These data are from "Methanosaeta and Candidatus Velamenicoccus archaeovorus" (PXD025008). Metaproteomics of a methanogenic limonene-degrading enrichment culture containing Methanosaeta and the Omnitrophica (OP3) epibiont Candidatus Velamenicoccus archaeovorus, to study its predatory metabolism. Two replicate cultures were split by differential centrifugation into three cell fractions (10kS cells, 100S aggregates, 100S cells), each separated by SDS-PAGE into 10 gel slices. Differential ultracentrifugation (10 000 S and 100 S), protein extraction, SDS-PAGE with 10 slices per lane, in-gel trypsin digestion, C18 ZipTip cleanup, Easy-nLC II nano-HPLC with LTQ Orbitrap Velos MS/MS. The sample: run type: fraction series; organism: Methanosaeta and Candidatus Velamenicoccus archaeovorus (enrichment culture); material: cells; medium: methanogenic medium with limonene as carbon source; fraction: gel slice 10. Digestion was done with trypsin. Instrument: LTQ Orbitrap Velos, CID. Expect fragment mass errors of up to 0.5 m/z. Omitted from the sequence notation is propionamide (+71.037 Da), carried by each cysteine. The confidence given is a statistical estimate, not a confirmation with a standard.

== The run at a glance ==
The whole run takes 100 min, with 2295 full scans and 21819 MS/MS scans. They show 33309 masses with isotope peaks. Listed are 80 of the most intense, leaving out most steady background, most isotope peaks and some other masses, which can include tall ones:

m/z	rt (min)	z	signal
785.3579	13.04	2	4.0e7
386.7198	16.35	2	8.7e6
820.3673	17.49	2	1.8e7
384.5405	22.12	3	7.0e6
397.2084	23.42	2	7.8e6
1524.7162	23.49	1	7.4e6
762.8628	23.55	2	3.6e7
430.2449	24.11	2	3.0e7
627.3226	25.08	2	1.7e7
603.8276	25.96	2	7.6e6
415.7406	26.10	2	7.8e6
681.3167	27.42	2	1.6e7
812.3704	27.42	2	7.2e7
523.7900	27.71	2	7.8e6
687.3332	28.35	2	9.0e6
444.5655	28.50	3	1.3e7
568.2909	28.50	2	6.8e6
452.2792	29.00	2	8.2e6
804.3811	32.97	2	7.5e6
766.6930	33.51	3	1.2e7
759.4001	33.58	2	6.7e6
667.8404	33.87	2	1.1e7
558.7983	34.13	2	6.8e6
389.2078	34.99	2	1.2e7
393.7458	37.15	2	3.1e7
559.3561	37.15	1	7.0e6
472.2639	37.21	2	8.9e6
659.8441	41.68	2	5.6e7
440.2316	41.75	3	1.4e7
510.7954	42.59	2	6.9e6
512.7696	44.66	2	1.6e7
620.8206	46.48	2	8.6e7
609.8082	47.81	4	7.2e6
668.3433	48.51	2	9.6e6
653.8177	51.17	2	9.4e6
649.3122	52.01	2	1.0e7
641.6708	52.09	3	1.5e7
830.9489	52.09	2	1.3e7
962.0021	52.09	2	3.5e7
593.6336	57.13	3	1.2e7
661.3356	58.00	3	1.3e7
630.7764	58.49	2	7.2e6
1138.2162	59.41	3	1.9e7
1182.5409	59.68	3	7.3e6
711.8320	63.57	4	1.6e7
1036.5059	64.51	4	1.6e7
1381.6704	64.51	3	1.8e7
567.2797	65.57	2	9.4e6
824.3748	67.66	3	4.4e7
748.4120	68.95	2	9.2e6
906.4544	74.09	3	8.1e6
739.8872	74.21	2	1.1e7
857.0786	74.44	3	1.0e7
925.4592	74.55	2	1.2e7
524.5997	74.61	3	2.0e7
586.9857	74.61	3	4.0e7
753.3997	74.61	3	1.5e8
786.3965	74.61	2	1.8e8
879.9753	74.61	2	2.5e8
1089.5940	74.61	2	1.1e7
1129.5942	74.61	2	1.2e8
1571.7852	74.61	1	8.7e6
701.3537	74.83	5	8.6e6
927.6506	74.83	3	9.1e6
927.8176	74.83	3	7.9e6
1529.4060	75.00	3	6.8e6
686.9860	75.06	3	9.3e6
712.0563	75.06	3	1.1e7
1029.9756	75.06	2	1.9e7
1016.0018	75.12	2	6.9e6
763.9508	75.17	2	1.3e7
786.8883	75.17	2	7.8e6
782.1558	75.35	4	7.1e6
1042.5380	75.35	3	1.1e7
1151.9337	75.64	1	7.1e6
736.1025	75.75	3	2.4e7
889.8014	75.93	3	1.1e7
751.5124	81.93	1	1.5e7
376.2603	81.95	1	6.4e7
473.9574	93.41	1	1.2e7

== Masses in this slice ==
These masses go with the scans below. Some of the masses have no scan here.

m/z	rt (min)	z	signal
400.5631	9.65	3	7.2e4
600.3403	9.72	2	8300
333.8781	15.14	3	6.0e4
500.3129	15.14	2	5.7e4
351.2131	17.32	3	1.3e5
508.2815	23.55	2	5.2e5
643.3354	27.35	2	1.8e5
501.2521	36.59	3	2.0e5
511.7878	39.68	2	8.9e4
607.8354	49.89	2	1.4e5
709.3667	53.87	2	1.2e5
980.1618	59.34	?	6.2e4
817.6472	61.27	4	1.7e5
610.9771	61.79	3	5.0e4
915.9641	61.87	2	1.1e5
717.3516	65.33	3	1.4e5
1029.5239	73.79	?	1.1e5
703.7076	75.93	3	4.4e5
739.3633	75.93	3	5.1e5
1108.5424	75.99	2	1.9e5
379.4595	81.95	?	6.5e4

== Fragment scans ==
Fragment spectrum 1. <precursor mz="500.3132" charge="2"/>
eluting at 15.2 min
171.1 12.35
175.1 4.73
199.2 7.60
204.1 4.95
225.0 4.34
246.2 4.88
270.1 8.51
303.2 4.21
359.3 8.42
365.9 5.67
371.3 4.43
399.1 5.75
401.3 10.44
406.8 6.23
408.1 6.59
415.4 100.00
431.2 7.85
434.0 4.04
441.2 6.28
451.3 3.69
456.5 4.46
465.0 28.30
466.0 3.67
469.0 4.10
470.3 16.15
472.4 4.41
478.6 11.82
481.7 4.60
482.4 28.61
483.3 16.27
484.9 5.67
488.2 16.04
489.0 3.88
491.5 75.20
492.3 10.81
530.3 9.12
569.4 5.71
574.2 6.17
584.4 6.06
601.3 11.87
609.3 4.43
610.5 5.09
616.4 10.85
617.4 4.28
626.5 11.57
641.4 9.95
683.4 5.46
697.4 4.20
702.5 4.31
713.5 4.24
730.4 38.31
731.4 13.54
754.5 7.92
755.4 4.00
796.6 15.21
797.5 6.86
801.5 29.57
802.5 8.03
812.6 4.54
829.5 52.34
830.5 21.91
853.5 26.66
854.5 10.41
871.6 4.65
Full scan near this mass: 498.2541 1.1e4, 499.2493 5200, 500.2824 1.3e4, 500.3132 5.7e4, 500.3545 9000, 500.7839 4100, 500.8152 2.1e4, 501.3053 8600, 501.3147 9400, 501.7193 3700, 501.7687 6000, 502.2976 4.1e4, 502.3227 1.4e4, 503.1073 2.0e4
Interpretation: AVVNKELVK
Conf.: 0.99
Also possible: none close
Ions assigned: b2 171.1; y2 246.2; b3 270.1; y3 359.3; y7²⁺ 415.4; y8²⁺ 465.0; y4-H2O 470.3; y4 488.2; y4 isotope 489.0; prec-H2O²⁺ 491.5; y5 616.4; y5 isotope 617.4; b6 641.4; y6-NH3 713.5; y6 730.4; y6 isotope 731.4; b7 754.5; b7 isotope 755.4; y7-NH3 812.6; y7 829.5; y7 isotope 830.5; b8 853.5; b8 isotope 854.5

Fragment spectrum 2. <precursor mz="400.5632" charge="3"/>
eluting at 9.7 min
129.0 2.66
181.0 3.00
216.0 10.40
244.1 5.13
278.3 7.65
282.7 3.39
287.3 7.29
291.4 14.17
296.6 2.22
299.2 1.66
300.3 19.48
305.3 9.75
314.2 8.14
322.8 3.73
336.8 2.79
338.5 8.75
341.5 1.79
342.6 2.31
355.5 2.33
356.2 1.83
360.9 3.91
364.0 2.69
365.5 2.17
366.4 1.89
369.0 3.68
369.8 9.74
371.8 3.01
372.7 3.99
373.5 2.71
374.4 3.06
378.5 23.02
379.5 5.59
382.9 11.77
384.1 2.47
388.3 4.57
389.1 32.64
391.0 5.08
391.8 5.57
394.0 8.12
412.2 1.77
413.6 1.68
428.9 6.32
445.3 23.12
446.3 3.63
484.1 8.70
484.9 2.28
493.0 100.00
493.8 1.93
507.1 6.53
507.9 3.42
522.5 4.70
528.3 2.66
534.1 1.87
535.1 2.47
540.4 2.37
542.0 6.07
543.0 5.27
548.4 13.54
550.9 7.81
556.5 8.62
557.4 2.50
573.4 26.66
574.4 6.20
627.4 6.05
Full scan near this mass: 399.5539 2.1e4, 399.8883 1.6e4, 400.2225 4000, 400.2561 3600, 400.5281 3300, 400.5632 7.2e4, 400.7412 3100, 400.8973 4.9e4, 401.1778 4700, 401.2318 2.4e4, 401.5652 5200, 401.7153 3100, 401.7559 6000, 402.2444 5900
Interpretation: SQKPSVQAQVK
Conf.: 0.99
Also possible: none close
Ions assigned: b2 216.0; b6-H2O²⁺ 305.3; b6²⁺ 314.2; b7²⁺ 378.5; y4 445.3; y4 isotope 446.3; y9²⁺ 493.0; b5 528.3; y5 573.4; y5 isotope 574.4; b6 627.4

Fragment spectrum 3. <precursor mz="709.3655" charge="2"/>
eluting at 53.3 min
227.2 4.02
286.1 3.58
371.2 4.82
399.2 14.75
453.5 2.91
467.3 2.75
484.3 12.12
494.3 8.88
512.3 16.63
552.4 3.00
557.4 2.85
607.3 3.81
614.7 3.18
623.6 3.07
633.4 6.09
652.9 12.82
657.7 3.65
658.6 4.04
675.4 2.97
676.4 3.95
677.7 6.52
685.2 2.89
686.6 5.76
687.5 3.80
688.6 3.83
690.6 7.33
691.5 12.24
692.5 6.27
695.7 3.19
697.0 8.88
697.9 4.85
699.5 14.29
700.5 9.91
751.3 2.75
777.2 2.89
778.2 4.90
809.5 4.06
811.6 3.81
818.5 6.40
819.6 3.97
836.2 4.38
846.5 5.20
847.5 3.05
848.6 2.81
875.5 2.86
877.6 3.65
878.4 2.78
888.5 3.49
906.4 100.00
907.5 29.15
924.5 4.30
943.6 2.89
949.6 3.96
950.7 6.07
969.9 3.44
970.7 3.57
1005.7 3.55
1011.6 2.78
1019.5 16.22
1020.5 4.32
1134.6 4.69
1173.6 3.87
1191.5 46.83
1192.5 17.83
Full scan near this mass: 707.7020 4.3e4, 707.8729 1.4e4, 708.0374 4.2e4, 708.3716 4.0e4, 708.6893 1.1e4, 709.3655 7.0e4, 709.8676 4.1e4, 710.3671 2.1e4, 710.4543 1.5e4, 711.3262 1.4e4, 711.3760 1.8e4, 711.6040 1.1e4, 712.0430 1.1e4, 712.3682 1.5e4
Interpretation: ILGDLPSDISMEK
Conf.: 0.99
Also possible: none close
Ions assigned: b2 227.2; a4 371.2; b4 399.2; a5 484.3; y4 or b5-H2O 494.3; b5 512.3; y5 607.3; y12²⁺ 652.9; y7 809.5; y8 906.4; y8 isotope 907.5; b9 924.5; b10 1011.6; y9 1019.5; y9 isotope 1020.5; y10 1134.6; y11-H2O 1173.6; y11 1191.5; y11 isotope 1192.5

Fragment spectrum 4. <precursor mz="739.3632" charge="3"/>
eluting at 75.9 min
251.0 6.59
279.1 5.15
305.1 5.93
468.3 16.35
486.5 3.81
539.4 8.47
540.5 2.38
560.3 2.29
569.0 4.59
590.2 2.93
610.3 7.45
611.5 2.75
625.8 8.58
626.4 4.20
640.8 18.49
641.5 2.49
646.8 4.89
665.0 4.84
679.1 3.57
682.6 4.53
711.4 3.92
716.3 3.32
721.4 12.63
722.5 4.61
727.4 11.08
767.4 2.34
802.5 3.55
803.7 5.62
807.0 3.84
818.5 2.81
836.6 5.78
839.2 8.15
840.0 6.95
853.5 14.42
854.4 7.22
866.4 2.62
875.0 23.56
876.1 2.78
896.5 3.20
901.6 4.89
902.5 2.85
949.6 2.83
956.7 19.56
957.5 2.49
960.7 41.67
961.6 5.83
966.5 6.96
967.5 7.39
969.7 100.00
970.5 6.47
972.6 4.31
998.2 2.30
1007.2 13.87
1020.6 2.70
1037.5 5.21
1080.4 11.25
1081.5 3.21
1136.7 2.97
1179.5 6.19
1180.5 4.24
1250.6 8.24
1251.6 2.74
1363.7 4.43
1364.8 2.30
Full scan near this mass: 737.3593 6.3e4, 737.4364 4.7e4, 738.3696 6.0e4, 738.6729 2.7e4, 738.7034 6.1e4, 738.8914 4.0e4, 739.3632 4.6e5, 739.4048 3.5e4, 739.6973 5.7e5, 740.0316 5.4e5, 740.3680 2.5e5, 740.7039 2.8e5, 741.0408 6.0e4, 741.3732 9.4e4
Interpretation: DYPDLYEAIVALNEAAYTGK
Conf.: 0.99
Also possible: none close
Ions assigned: a2 251.0; b2 279.1; y3 305.1; y4 468.3; y5 539.4; y5 isotope 540.5; y11²⁺ 569.0; y6 610.3; y6 isotope 611.5; b11²⁺ or y12²⁺ 625.8; y7-H2O 721.4; y7-H2O isotope 722.5; b6 767.4; y15²⁺ 807.0; b15²⁺ 839.2; y8 853.5; b16²⁺ 875.0; b17²⁺ 956.7; y18-H2O²⁺ 960.7; y9 966.5; b8 967.5; y18²⁺ 969.7; b18²⁺ 1007.2; y10 1037.5; b9 1080.4; b9 isotope 1081.5; y11 1136.7; b10 1179.5; b10 isotope 1180.5; b11 1250.6; b11 isotope 1251.6; b12 1363.7; b12 isotope 1364.8

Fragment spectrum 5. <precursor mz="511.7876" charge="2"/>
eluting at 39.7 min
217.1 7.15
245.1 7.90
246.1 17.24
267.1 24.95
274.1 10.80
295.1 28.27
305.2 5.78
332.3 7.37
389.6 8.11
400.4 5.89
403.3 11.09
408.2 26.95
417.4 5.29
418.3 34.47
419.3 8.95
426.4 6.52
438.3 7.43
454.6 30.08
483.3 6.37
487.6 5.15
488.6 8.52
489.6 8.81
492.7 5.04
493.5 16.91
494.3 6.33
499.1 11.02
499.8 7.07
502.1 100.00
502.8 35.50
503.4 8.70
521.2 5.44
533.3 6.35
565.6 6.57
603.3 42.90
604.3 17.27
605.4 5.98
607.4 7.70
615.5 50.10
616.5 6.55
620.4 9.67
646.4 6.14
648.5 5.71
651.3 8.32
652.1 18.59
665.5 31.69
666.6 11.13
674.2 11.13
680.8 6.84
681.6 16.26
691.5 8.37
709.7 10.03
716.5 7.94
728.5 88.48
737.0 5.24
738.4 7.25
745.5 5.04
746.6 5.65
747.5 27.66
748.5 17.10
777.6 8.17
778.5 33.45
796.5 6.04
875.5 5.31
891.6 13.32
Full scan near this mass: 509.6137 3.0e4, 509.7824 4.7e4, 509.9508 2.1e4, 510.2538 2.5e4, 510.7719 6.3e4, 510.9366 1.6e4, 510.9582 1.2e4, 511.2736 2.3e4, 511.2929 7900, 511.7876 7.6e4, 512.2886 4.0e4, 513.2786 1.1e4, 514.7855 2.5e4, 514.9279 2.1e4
Interpretation: MYIIVAGAGK
Conf.: 0.99
Also possible: none close
Ions assigned: a2 267.1; b2 295.1; y4 332.3; y5 403.3; b3 408.2; prec-H2O²⁺ 502.8; b4 521.2; y7 615.5; y7 isotope 616.5; b5 620.4; b6 691.5; y8 728.5; b7 748.5; y9 891.6

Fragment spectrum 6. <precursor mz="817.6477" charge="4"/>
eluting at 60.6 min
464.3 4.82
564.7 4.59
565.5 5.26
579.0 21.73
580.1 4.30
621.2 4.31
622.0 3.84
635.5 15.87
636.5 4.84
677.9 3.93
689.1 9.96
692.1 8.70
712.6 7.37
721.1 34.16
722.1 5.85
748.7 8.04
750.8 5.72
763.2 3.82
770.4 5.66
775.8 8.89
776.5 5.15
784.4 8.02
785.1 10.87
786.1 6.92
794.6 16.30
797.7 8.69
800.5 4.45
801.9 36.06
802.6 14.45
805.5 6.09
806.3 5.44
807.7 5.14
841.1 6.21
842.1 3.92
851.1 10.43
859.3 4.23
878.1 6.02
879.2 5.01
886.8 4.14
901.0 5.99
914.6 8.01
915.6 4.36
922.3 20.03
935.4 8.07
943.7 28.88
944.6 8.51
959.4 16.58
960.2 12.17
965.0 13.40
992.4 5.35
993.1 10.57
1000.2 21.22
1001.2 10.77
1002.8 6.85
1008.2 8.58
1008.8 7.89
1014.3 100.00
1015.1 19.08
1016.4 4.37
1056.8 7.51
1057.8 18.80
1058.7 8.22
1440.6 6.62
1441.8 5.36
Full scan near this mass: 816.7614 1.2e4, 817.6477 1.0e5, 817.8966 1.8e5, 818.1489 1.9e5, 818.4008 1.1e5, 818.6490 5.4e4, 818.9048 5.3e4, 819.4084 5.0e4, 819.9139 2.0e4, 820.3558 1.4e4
Interpretation: PMFENQTNGHIINALFPQSNAHNIDLM(ox)GK
Conf.: 0.99
Also possible: none close
Ions assigned: y10²⁺ 564.7; y5 579.0; y5 isotope 580.1; b11²⁺ 635.5; y6 692.1; y13²⁺ 721.1; b13²⁺ 748.7; b14²⁺ 784.4; y14²⁺ 794.6; y15²⁺ 851.1; b16²⁺ 914.6; b25³⁺ 935.4; y17²⁺ 943.7; y18²⁺ 1000.2; y9 1014.3; y9 isotope 1015.1; y13 1440.6; y13 isotope 1441.8

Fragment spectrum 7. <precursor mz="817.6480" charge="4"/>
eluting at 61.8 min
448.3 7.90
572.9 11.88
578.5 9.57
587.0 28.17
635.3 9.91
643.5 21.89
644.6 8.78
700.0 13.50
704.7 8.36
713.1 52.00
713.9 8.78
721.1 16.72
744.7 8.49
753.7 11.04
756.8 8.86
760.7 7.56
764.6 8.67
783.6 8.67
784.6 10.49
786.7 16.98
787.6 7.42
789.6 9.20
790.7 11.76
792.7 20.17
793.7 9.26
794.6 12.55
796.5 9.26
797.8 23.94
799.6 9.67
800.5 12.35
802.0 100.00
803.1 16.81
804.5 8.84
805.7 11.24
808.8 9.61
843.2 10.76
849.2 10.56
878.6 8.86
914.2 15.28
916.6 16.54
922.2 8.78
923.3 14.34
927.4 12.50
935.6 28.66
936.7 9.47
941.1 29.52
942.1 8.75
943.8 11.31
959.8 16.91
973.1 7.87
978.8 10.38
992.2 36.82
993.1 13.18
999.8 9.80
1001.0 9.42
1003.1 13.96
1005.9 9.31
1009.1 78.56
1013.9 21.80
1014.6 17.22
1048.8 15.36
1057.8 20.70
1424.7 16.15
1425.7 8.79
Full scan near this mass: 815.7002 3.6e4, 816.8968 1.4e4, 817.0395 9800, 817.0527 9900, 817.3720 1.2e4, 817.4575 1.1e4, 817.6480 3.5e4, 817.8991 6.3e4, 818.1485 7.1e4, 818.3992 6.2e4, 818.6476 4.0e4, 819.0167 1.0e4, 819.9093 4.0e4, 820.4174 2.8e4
Interpretation: PM(ox)FENQTNGHIINALFPQSNAHNIDLMGK
Conf.: 0.98
Also possible: none close
Ions assigned: y4 448.3; b10²⁺ 587.0; b5 635.3; b11²⁺ 643.5; b12²⁺ 700.0; y13²⁺ 713.1; b14-H2O²⁺ 783.6; y14²⁺ 786.7; b14²⁺ 792.7; y22³⁺ 802.0; y15²⁺ 843.2; b15²⁺ 849.2; y16²⁺ or y24³⁺ 878.6; y25³⁺ 916.6; y8 927.4; y17²⁺ 935.6; y26³⁺ 959.8; y18²⁺ 992.2; y19²⁺ 1048.8; y28³⁺ 1057.8; y13 1424.7; y13 isotope 1425.7

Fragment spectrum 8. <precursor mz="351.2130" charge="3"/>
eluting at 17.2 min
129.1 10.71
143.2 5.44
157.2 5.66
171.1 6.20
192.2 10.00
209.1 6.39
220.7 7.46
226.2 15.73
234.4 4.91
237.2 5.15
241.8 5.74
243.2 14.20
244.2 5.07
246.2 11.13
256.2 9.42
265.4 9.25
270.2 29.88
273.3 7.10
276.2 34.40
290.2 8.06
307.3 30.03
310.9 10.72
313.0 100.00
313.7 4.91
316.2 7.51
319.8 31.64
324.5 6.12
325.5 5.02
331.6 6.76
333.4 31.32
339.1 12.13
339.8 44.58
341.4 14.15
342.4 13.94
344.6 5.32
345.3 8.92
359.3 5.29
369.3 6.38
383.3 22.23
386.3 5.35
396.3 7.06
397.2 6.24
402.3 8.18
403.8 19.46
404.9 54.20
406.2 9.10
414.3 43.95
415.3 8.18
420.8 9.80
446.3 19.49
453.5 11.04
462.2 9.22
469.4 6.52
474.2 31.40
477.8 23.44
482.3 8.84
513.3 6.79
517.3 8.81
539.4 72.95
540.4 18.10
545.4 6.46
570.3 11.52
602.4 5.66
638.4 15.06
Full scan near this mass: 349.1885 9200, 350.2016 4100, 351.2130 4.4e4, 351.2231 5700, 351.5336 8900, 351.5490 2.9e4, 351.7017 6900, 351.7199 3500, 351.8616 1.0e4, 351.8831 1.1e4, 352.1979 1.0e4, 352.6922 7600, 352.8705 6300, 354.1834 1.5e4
Interpretation: DKGIVGVHVK
Conf.: 0.99
Also possible: none close
Ions assigned: y1-H2O 129.1; y3²⁺ 192.2; b2-H2O 226.2; y2 246.2; y5²⁺ or y8³⁺ 270.2; a3 273.3; y9³⁺ 313.0; y6²⁺ 319.8; prec-H2O³⁺ 345.3; y3 383.3; a4 386.3; b8²⁺ 403.8; y8²⁺ 404.9; b4 414.3; b4 isotope 415.3; b9²⁺ 453.5; y4 482.3; b5 513.3; y5 539.4; y5 isotope 540.4; b6 570.3; y6 638.4

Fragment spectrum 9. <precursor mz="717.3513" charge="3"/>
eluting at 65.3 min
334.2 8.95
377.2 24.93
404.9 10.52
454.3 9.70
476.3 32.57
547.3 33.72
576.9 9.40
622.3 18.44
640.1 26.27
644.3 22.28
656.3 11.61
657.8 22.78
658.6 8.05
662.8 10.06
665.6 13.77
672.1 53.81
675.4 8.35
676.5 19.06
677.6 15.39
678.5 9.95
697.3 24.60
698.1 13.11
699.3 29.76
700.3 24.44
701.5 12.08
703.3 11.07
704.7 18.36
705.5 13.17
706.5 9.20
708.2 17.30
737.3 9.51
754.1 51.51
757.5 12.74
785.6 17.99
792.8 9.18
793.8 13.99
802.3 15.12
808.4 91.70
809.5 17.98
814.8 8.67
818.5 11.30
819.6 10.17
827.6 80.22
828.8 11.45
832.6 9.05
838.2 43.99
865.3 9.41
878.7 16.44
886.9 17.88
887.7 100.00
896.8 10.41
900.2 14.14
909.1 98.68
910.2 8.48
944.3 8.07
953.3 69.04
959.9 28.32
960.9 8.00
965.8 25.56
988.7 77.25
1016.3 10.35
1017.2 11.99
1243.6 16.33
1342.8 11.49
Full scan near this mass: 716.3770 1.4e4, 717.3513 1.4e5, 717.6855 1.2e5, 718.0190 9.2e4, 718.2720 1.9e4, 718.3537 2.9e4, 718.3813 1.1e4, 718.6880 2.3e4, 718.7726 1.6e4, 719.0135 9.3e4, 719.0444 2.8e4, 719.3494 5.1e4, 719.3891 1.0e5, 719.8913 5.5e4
Interpretation: GYLYFIDKAGDVSCAVMAR
Conf.: 0.99
Also possible: none close
Ions assigned: b3 334.2; y3 377.2; y7²⁺ 404.9; y8²⁺ 454.3; y4 476.3; y5 547.3; b11²⁺ 622.3; y12²⁺ 640.1; b5 or y17³⁺ 644.3; b12²⁺ 672.1; y13²⁺ 697.3; y14²⁺ 754.1; b6 757.5; b14²⁺ 802.3; y7 808.4; y7 isotope 809.5; y15²⁺ 827.6; b15²⁺ 838.2; b16²⁺ 887.7; y16²⁺ 909.1; b17²⁺ 953.3; y17²⁺ 965.8; b18²⁺ 988.7; b11 1243.6; b12 1342.8

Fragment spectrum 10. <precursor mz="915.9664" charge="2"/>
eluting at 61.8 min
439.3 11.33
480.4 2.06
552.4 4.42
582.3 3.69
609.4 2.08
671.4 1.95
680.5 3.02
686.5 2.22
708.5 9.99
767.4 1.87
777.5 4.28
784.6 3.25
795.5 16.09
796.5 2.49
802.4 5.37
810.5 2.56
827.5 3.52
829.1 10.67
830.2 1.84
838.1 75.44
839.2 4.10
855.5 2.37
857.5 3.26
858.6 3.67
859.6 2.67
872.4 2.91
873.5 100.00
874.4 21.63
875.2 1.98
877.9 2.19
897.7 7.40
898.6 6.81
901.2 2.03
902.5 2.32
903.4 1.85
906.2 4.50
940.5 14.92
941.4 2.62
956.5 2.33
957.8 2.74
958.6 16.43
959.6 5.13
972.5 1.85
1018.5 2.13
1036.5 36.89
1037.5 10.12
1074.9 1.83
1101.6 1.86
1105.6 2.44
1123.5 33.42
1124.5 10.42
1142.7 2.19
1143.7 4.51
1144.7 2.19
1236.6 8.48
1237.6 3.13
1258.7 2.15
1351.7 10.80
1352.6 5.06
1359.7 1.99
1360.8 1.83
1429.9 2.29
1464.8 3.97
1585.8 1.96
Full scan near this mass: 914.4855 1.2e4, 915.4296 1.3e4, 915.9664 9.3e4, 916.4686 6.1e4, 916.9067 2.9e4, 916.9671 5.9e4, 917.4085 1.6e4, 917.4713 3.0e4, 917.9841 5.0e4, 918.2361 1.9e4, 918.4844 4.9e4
Interpretation: GVPILDLSYPTNDAEAR
Conf.: 0.99
Also possible: none close
Ions assigned: b5 480.4; a7 680.5; b7 708.5; b8-H2O 777.5; b8 795.5; b8 isotope 796.5; y15-H2O²⁺ 829.1; y15²⁺ 838.1; y8-H2O 855.5; y8 873.5; y8 isotope 874.4; b9-H2O 940.5; b9-H2O isotope 941.4; b9 958.6; b9 isotope 959.6; y9-H2O 1018.5; y9 1036.5; y9 isotope 1037.5; y10-H2O 1105.6; y10 1123.5; y10 isotope 1124.5; y11 1236.6; y11 isotope 1237.6; y12 1351.7; y12 isotope 1352.6; y13 1464.8; b15 1585.8

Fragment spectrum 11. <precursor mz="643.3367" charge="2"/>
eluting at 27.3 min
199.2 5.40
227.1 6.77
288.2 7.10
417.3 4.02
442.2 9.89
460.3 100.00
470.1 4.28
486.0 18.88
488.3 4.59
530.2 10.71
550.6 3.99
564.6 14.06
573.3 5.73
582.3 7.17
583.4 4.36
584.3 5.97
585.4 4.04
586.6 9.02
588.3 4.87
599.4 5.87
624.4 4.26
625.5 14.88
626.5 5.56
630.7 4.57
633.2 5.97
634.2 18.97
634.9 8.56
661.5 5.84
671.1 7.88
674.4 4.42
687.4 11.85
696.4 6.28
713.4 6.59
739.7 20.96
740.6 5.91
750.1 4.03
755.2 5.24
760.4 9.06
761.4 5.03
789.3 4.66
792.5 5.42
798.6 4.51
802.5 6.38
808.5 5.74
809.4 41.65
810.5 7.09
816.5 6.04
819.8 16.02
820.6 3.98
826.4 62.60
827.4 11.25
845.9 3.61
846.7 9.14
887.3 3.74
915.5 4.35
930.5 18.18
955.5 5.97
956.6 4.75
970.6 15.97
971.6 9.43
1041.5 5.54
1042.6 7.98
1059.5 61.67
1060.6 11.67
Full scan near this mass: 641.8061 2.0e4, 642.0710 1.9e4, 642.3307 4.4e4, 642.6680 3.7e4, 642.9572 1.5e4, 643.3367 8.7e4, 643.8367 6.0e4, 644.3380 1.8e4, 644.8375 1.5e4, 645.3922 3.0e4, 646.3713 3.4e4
Interpretation: IIENENIPTDK
Conf.: 0.99
Also possible: none close
Ions assigned: a2 199.2; a4 or y4-H2O 442.2; y4 460.3; y9²⁺ 530.2; y5 573.3; b5-NH3 582.3; b5 599.4; prec-H2O²⁺ 634.2; y6 687.4; b6-NH3 696.4; b6 713.4; b7-H2O 808.5; b7-NH3 809.4; b7-NH3 isotope 810.5; y7 816.5; b7 826.4; b7 isotope 827.4; y8 930.5; y9-H2O 1041.5; y9 1059.5; y9 isotope 1060.6

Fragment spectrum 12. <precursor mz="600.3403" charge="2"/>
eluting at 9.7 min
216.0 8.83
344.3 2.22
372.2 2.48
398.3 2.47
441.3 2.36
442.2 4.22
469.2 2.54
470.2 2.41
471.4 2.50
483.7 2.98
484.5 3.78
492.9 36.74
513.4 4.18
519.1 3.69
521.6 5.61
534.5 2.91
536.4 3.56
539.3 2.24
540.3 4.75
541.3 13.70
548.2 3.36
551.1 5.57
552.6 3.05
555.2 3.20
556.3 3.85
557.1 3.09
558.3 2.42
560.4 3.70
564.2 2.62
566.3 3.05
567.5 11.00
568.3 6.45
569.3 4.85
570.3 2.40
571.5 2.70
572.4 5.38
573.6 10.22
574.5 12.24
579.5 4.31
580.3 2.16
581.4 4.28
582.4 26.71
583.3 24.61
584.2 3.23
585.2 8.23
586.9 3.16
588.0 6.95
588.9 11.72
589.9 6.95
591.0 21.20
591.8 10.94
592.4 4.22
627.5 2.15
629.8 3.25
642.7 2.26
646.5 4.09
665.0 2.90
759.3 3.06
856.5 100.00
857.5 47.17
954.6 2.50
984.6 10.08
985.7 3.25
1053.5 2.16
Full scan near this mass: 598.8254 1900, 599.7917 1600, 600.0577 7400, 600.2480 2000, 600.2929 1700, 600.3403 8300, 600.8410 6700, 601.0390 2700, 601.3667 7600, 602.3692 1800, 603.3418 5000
The same neutral mass as scan 2, at another charge and at about the same time. Recurring here: that scan's b2, b6, y5 and y9²⁺.
Interpretation: SQKPSVQAQVK
Conf.: 0.99
Also possible: none close
Ions assigned: b2 216.0; b3 344.3; b4 441.3; y9²⁺ 492.9; y5-NH3 556.3; y5 573.6; b6 627.5; y8 856.5; y8 isotope 857.5; b9 954.6; y9 984.6; y9 isotope 985.7; b10 1053.5

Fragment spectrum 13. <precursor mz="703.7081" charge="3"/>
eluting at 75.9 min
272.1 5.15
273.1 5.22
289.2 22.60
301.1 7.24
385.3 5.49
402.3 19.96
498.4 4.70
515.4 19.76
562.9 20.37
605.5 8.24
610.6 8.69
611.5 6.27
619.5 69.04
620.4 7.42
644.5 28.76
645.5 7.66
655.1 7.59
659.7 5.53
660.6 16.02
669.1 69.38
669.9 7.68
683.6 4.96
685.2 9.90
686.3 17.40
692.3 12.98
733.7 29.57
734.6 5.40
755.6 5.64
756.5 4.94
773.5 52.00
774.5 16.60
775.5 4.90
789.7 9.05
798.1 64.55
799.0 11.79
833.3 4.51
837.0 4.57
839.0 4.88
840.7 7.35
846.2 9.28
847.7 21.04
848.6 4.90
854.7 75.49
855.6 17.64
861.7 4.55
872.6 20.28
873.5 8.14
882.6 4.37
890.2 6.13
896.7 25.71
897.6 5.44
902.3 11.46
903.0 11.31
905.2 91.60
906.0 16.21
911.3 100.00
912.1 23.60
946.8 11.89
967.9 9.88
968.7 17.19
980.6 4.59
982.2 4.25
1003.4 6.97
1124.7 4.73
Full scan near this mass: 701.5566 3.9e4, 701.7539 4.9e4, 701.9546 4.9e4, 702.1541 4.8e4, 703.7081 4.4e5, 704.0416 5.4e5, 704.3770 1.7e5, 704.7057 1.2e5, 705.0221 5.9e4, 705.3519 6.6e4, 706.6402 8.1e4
Interpretation: NWDGGRPVIELVEEILNR
Conf.: 0.99
Also possible: none close
Ions assigned: a2 273.1; y2 289.2; b2 301.1; y3-NH3 385.3; y3 402.3; y4 515.4; b10²⁺ 562.9; y10-H2O²⁺ 605.5; b11²⁺ 619.5; y5 644.5; y5 isotope 645.5; y11-H2O²⁺ 655.1; b12²⁺ 669.1; b6 686.3; b13²⁺ 733.7; y6 773.5; y6 isotope 774.5; b14²⁺ 798.1; y15²⁺ 847.7; b15²⁺ 854.7; y7 872.6; y7 isotope 873.5; y16²⁺ 905.2; b16²⁺ 911.3; b17²⁺ 967.9; b10 1124.7

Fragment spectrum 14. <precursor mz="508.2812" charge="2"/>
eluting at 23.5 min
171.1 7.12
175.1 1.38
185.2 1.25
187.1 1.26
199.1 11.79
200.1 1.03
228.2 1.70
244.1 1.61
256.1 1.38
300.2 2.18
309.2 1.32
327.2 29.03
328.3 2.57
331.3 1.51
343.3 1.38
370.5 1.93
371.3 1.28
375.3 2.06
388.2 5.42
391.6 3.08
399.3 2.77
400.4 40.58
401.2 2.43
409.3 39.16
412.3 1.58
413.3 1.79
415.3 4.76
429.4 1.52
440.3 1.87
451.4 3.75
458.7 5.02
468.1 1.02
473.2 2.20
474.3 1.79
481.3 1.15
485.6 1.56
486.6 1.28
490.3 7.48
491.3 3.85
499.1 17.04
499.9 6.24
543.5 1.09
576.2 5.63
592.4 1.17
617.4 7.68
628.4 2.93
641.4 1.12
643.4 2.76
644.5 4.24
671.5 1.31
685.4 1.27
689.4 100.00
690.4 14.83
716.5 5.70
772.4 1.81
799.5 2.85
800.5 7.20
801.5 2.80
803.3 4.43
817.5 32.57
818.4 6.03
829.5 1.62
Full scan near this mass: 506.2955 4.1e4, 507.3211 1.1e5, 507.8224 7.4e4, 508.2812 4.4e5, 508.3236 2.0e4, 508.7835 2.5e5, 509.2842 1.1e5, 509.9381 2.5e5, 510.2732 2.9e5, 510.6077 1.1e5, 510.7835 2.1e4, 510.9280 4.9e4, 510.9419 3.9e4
Interpretation: VVQPGFGSPK
Conf.: 0.99
Also possible: none close
Ions assigned: a2 171.1; b2 199.1; b3 327.2; y4 388.2; y8-H2O²⁺ 400.4; y8²⁺ 409.3; prec-H2O²⁺ 499.1; b6 628.4; y7 689.4; y7 isotope 690.4; y8-H2O 799.5; y8-NH3 800.5; y8-NH3 isotope 801.5; y8 817.5; y8 isotope 818.4

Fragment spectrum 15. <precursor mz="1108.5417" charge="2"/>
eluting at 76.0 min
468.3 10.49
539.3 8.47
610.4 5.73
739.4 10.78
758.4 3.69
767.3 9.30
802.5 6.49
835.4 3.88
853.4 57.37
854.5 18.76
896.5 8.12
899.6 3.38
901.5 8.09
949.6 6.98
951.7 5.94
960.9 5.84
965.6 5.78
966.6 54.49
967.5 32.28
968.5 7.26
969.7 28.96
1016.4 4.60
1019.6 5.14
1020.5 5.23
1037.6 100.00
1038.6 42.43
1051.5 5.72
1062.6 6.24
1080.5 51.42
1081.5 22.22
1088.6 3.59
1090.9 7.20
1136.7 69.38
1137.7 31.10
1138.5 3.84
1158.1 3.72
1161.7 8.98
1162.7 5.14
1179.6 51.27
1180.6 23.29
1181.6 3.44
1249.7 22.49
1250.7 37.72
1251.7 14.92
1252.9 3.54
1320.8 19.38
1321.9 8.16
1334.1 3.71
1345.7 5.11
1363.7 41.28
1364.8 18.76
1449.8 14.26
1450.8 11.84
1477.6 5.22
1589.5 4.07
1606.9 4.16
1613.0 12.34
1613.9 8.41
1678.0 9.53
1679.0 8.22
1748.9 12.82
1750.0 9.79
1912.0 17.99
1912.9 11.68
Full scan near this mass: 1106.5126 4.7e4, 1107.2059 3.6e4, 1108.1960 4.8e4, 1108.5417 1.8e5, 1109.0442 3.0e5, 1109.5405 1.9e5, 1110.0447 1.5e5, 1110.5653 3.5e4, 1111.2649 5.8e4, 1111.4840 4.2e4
Same neutral mass as scan 4, at another charge and at about the same time. Recurring here: that scan's y4, y5, y6, y8, y9, y10, y11 and y18²⁺.
Interpretation: DYPDLYEAIVALNEAAYTGK
Conf.: 0.99
Also possible: none close
Ions assigned: y4 468.3; y5 539.3; y6 610.4; y7 739.4; b6 767.3; y8-H2O 835.4; y8 853.4; y8 isotope 854.5; b7 896.5; y9 966.6; y18²⁺ 969.7; y10-H2O 1019.6; y10-NH3 1020.5; y10 1037.6; y10 isotope 1038.6; b9-H2O 1062.6; b9 1080.5; b9 isotope 1081.5; y11 1136.7; y11 isotope 1137.7; b10-H2O 1161.7; b10-H2O isotope 1162.7; b10 1179.6; b10 isotope 1180.6; y12 1249.7; b11 1250.7; b11 isotope 1251.7; y13 1320.8; y13 isotope 1321.9; b12-H2O 1345.7; b12 1363.7; b12 isotope 1364.8; y14 1449.8; y14 isotope 1450.8; b14 1606.9; y15 1613.0; y15 isotope 1613.9; b15 1678.0; b15 isotope 1679.0; b16 1748.9; b16 isotope 1750.0; b17 1912.0; b17 isotope 1912.9

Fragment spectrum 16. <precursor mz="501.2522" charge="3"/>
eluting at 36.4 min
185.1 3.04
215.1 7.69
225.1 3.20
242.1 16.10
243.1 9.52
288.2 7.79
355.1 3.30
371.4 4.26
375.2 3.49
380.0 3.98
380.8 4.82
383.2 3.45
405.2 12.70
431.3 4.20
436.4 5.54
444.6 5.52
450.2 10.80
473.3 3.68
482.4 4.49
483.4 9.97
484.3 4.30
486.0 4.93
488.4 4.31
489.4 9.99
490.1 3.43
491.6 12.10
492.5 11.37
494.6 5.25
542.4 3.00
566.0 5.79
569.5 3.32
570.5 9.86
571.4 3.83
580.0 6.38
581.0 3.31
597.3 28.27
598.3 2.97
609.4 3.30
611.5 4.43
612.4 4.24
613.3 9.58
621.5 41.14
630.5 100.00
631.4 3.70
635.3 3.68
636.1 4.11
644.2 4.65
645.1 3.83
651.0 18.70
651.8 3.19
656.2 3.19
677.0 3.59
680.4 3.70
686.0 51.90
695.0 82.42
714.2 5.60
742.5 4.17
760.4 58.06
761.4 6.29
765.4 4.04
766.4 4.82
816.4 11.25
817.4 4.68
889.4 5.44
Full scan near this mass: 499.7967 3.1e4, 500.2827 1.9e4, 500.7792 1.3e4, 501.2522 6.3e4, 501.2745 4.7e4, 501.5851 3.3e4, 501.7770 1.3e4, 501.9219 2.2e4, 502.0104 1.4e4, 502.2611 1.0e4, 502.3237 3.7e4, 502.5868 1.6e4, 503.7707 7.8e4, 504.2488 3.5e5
Interpretation: IEEKIEFYSSEK
Conf.: 0.98
Also possible: none close
Ions assigned: a2 215.1; b2-H2O 225.1; y6²⁺ 380.8; y4 450.2; b9²⁺ 570.5; y5 or b5 613.3; y10-H2O²⁺ 621.5; y10²⁺ 630.5; y11-H2O²⁺ 686.0; y11²⁺ 695.0; b6 742.5; y6 760.4; y6 isotope 761.4

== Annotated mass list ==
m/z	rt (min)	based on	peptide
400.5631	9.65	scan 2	SQKPSVQAQVK
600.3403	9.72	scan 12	SQKPSVQAQVK
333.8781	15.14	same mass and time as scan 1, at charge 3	AVVNKELVK
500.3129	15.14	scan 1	AVVNKELVK
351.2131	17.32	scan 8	DKGIVGVHVK
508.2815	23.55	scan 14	VVQPGFGSPK
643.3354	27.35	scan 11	IIENENIPTDK
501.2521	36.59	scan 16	IEEKIEFYSSEK
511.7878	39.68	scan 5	MYIIVAGAGK
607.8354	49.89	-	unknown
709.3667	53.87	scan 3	ILGDLPSDISMEK
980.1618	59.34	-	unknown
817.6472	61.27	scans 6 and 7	PMFENQTNGHIINALFPQSNAHNIDLM(ox)GK
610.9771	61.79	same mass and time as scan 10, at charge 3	GVPILDLSYPTNDAEAR
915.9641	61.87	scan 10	GVPILDLSYPTNDAEAR
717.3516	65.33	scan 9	GYLYFIDKAGDVSCAVMAR
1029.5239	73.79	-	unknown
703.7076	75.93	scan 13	NWDGGRPVIELVEEILNR
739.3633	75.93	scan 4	DYPDLYEAIVALNEAAYTGK
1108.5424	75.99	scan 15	DYPDLYEAIVALNEAAYTGK
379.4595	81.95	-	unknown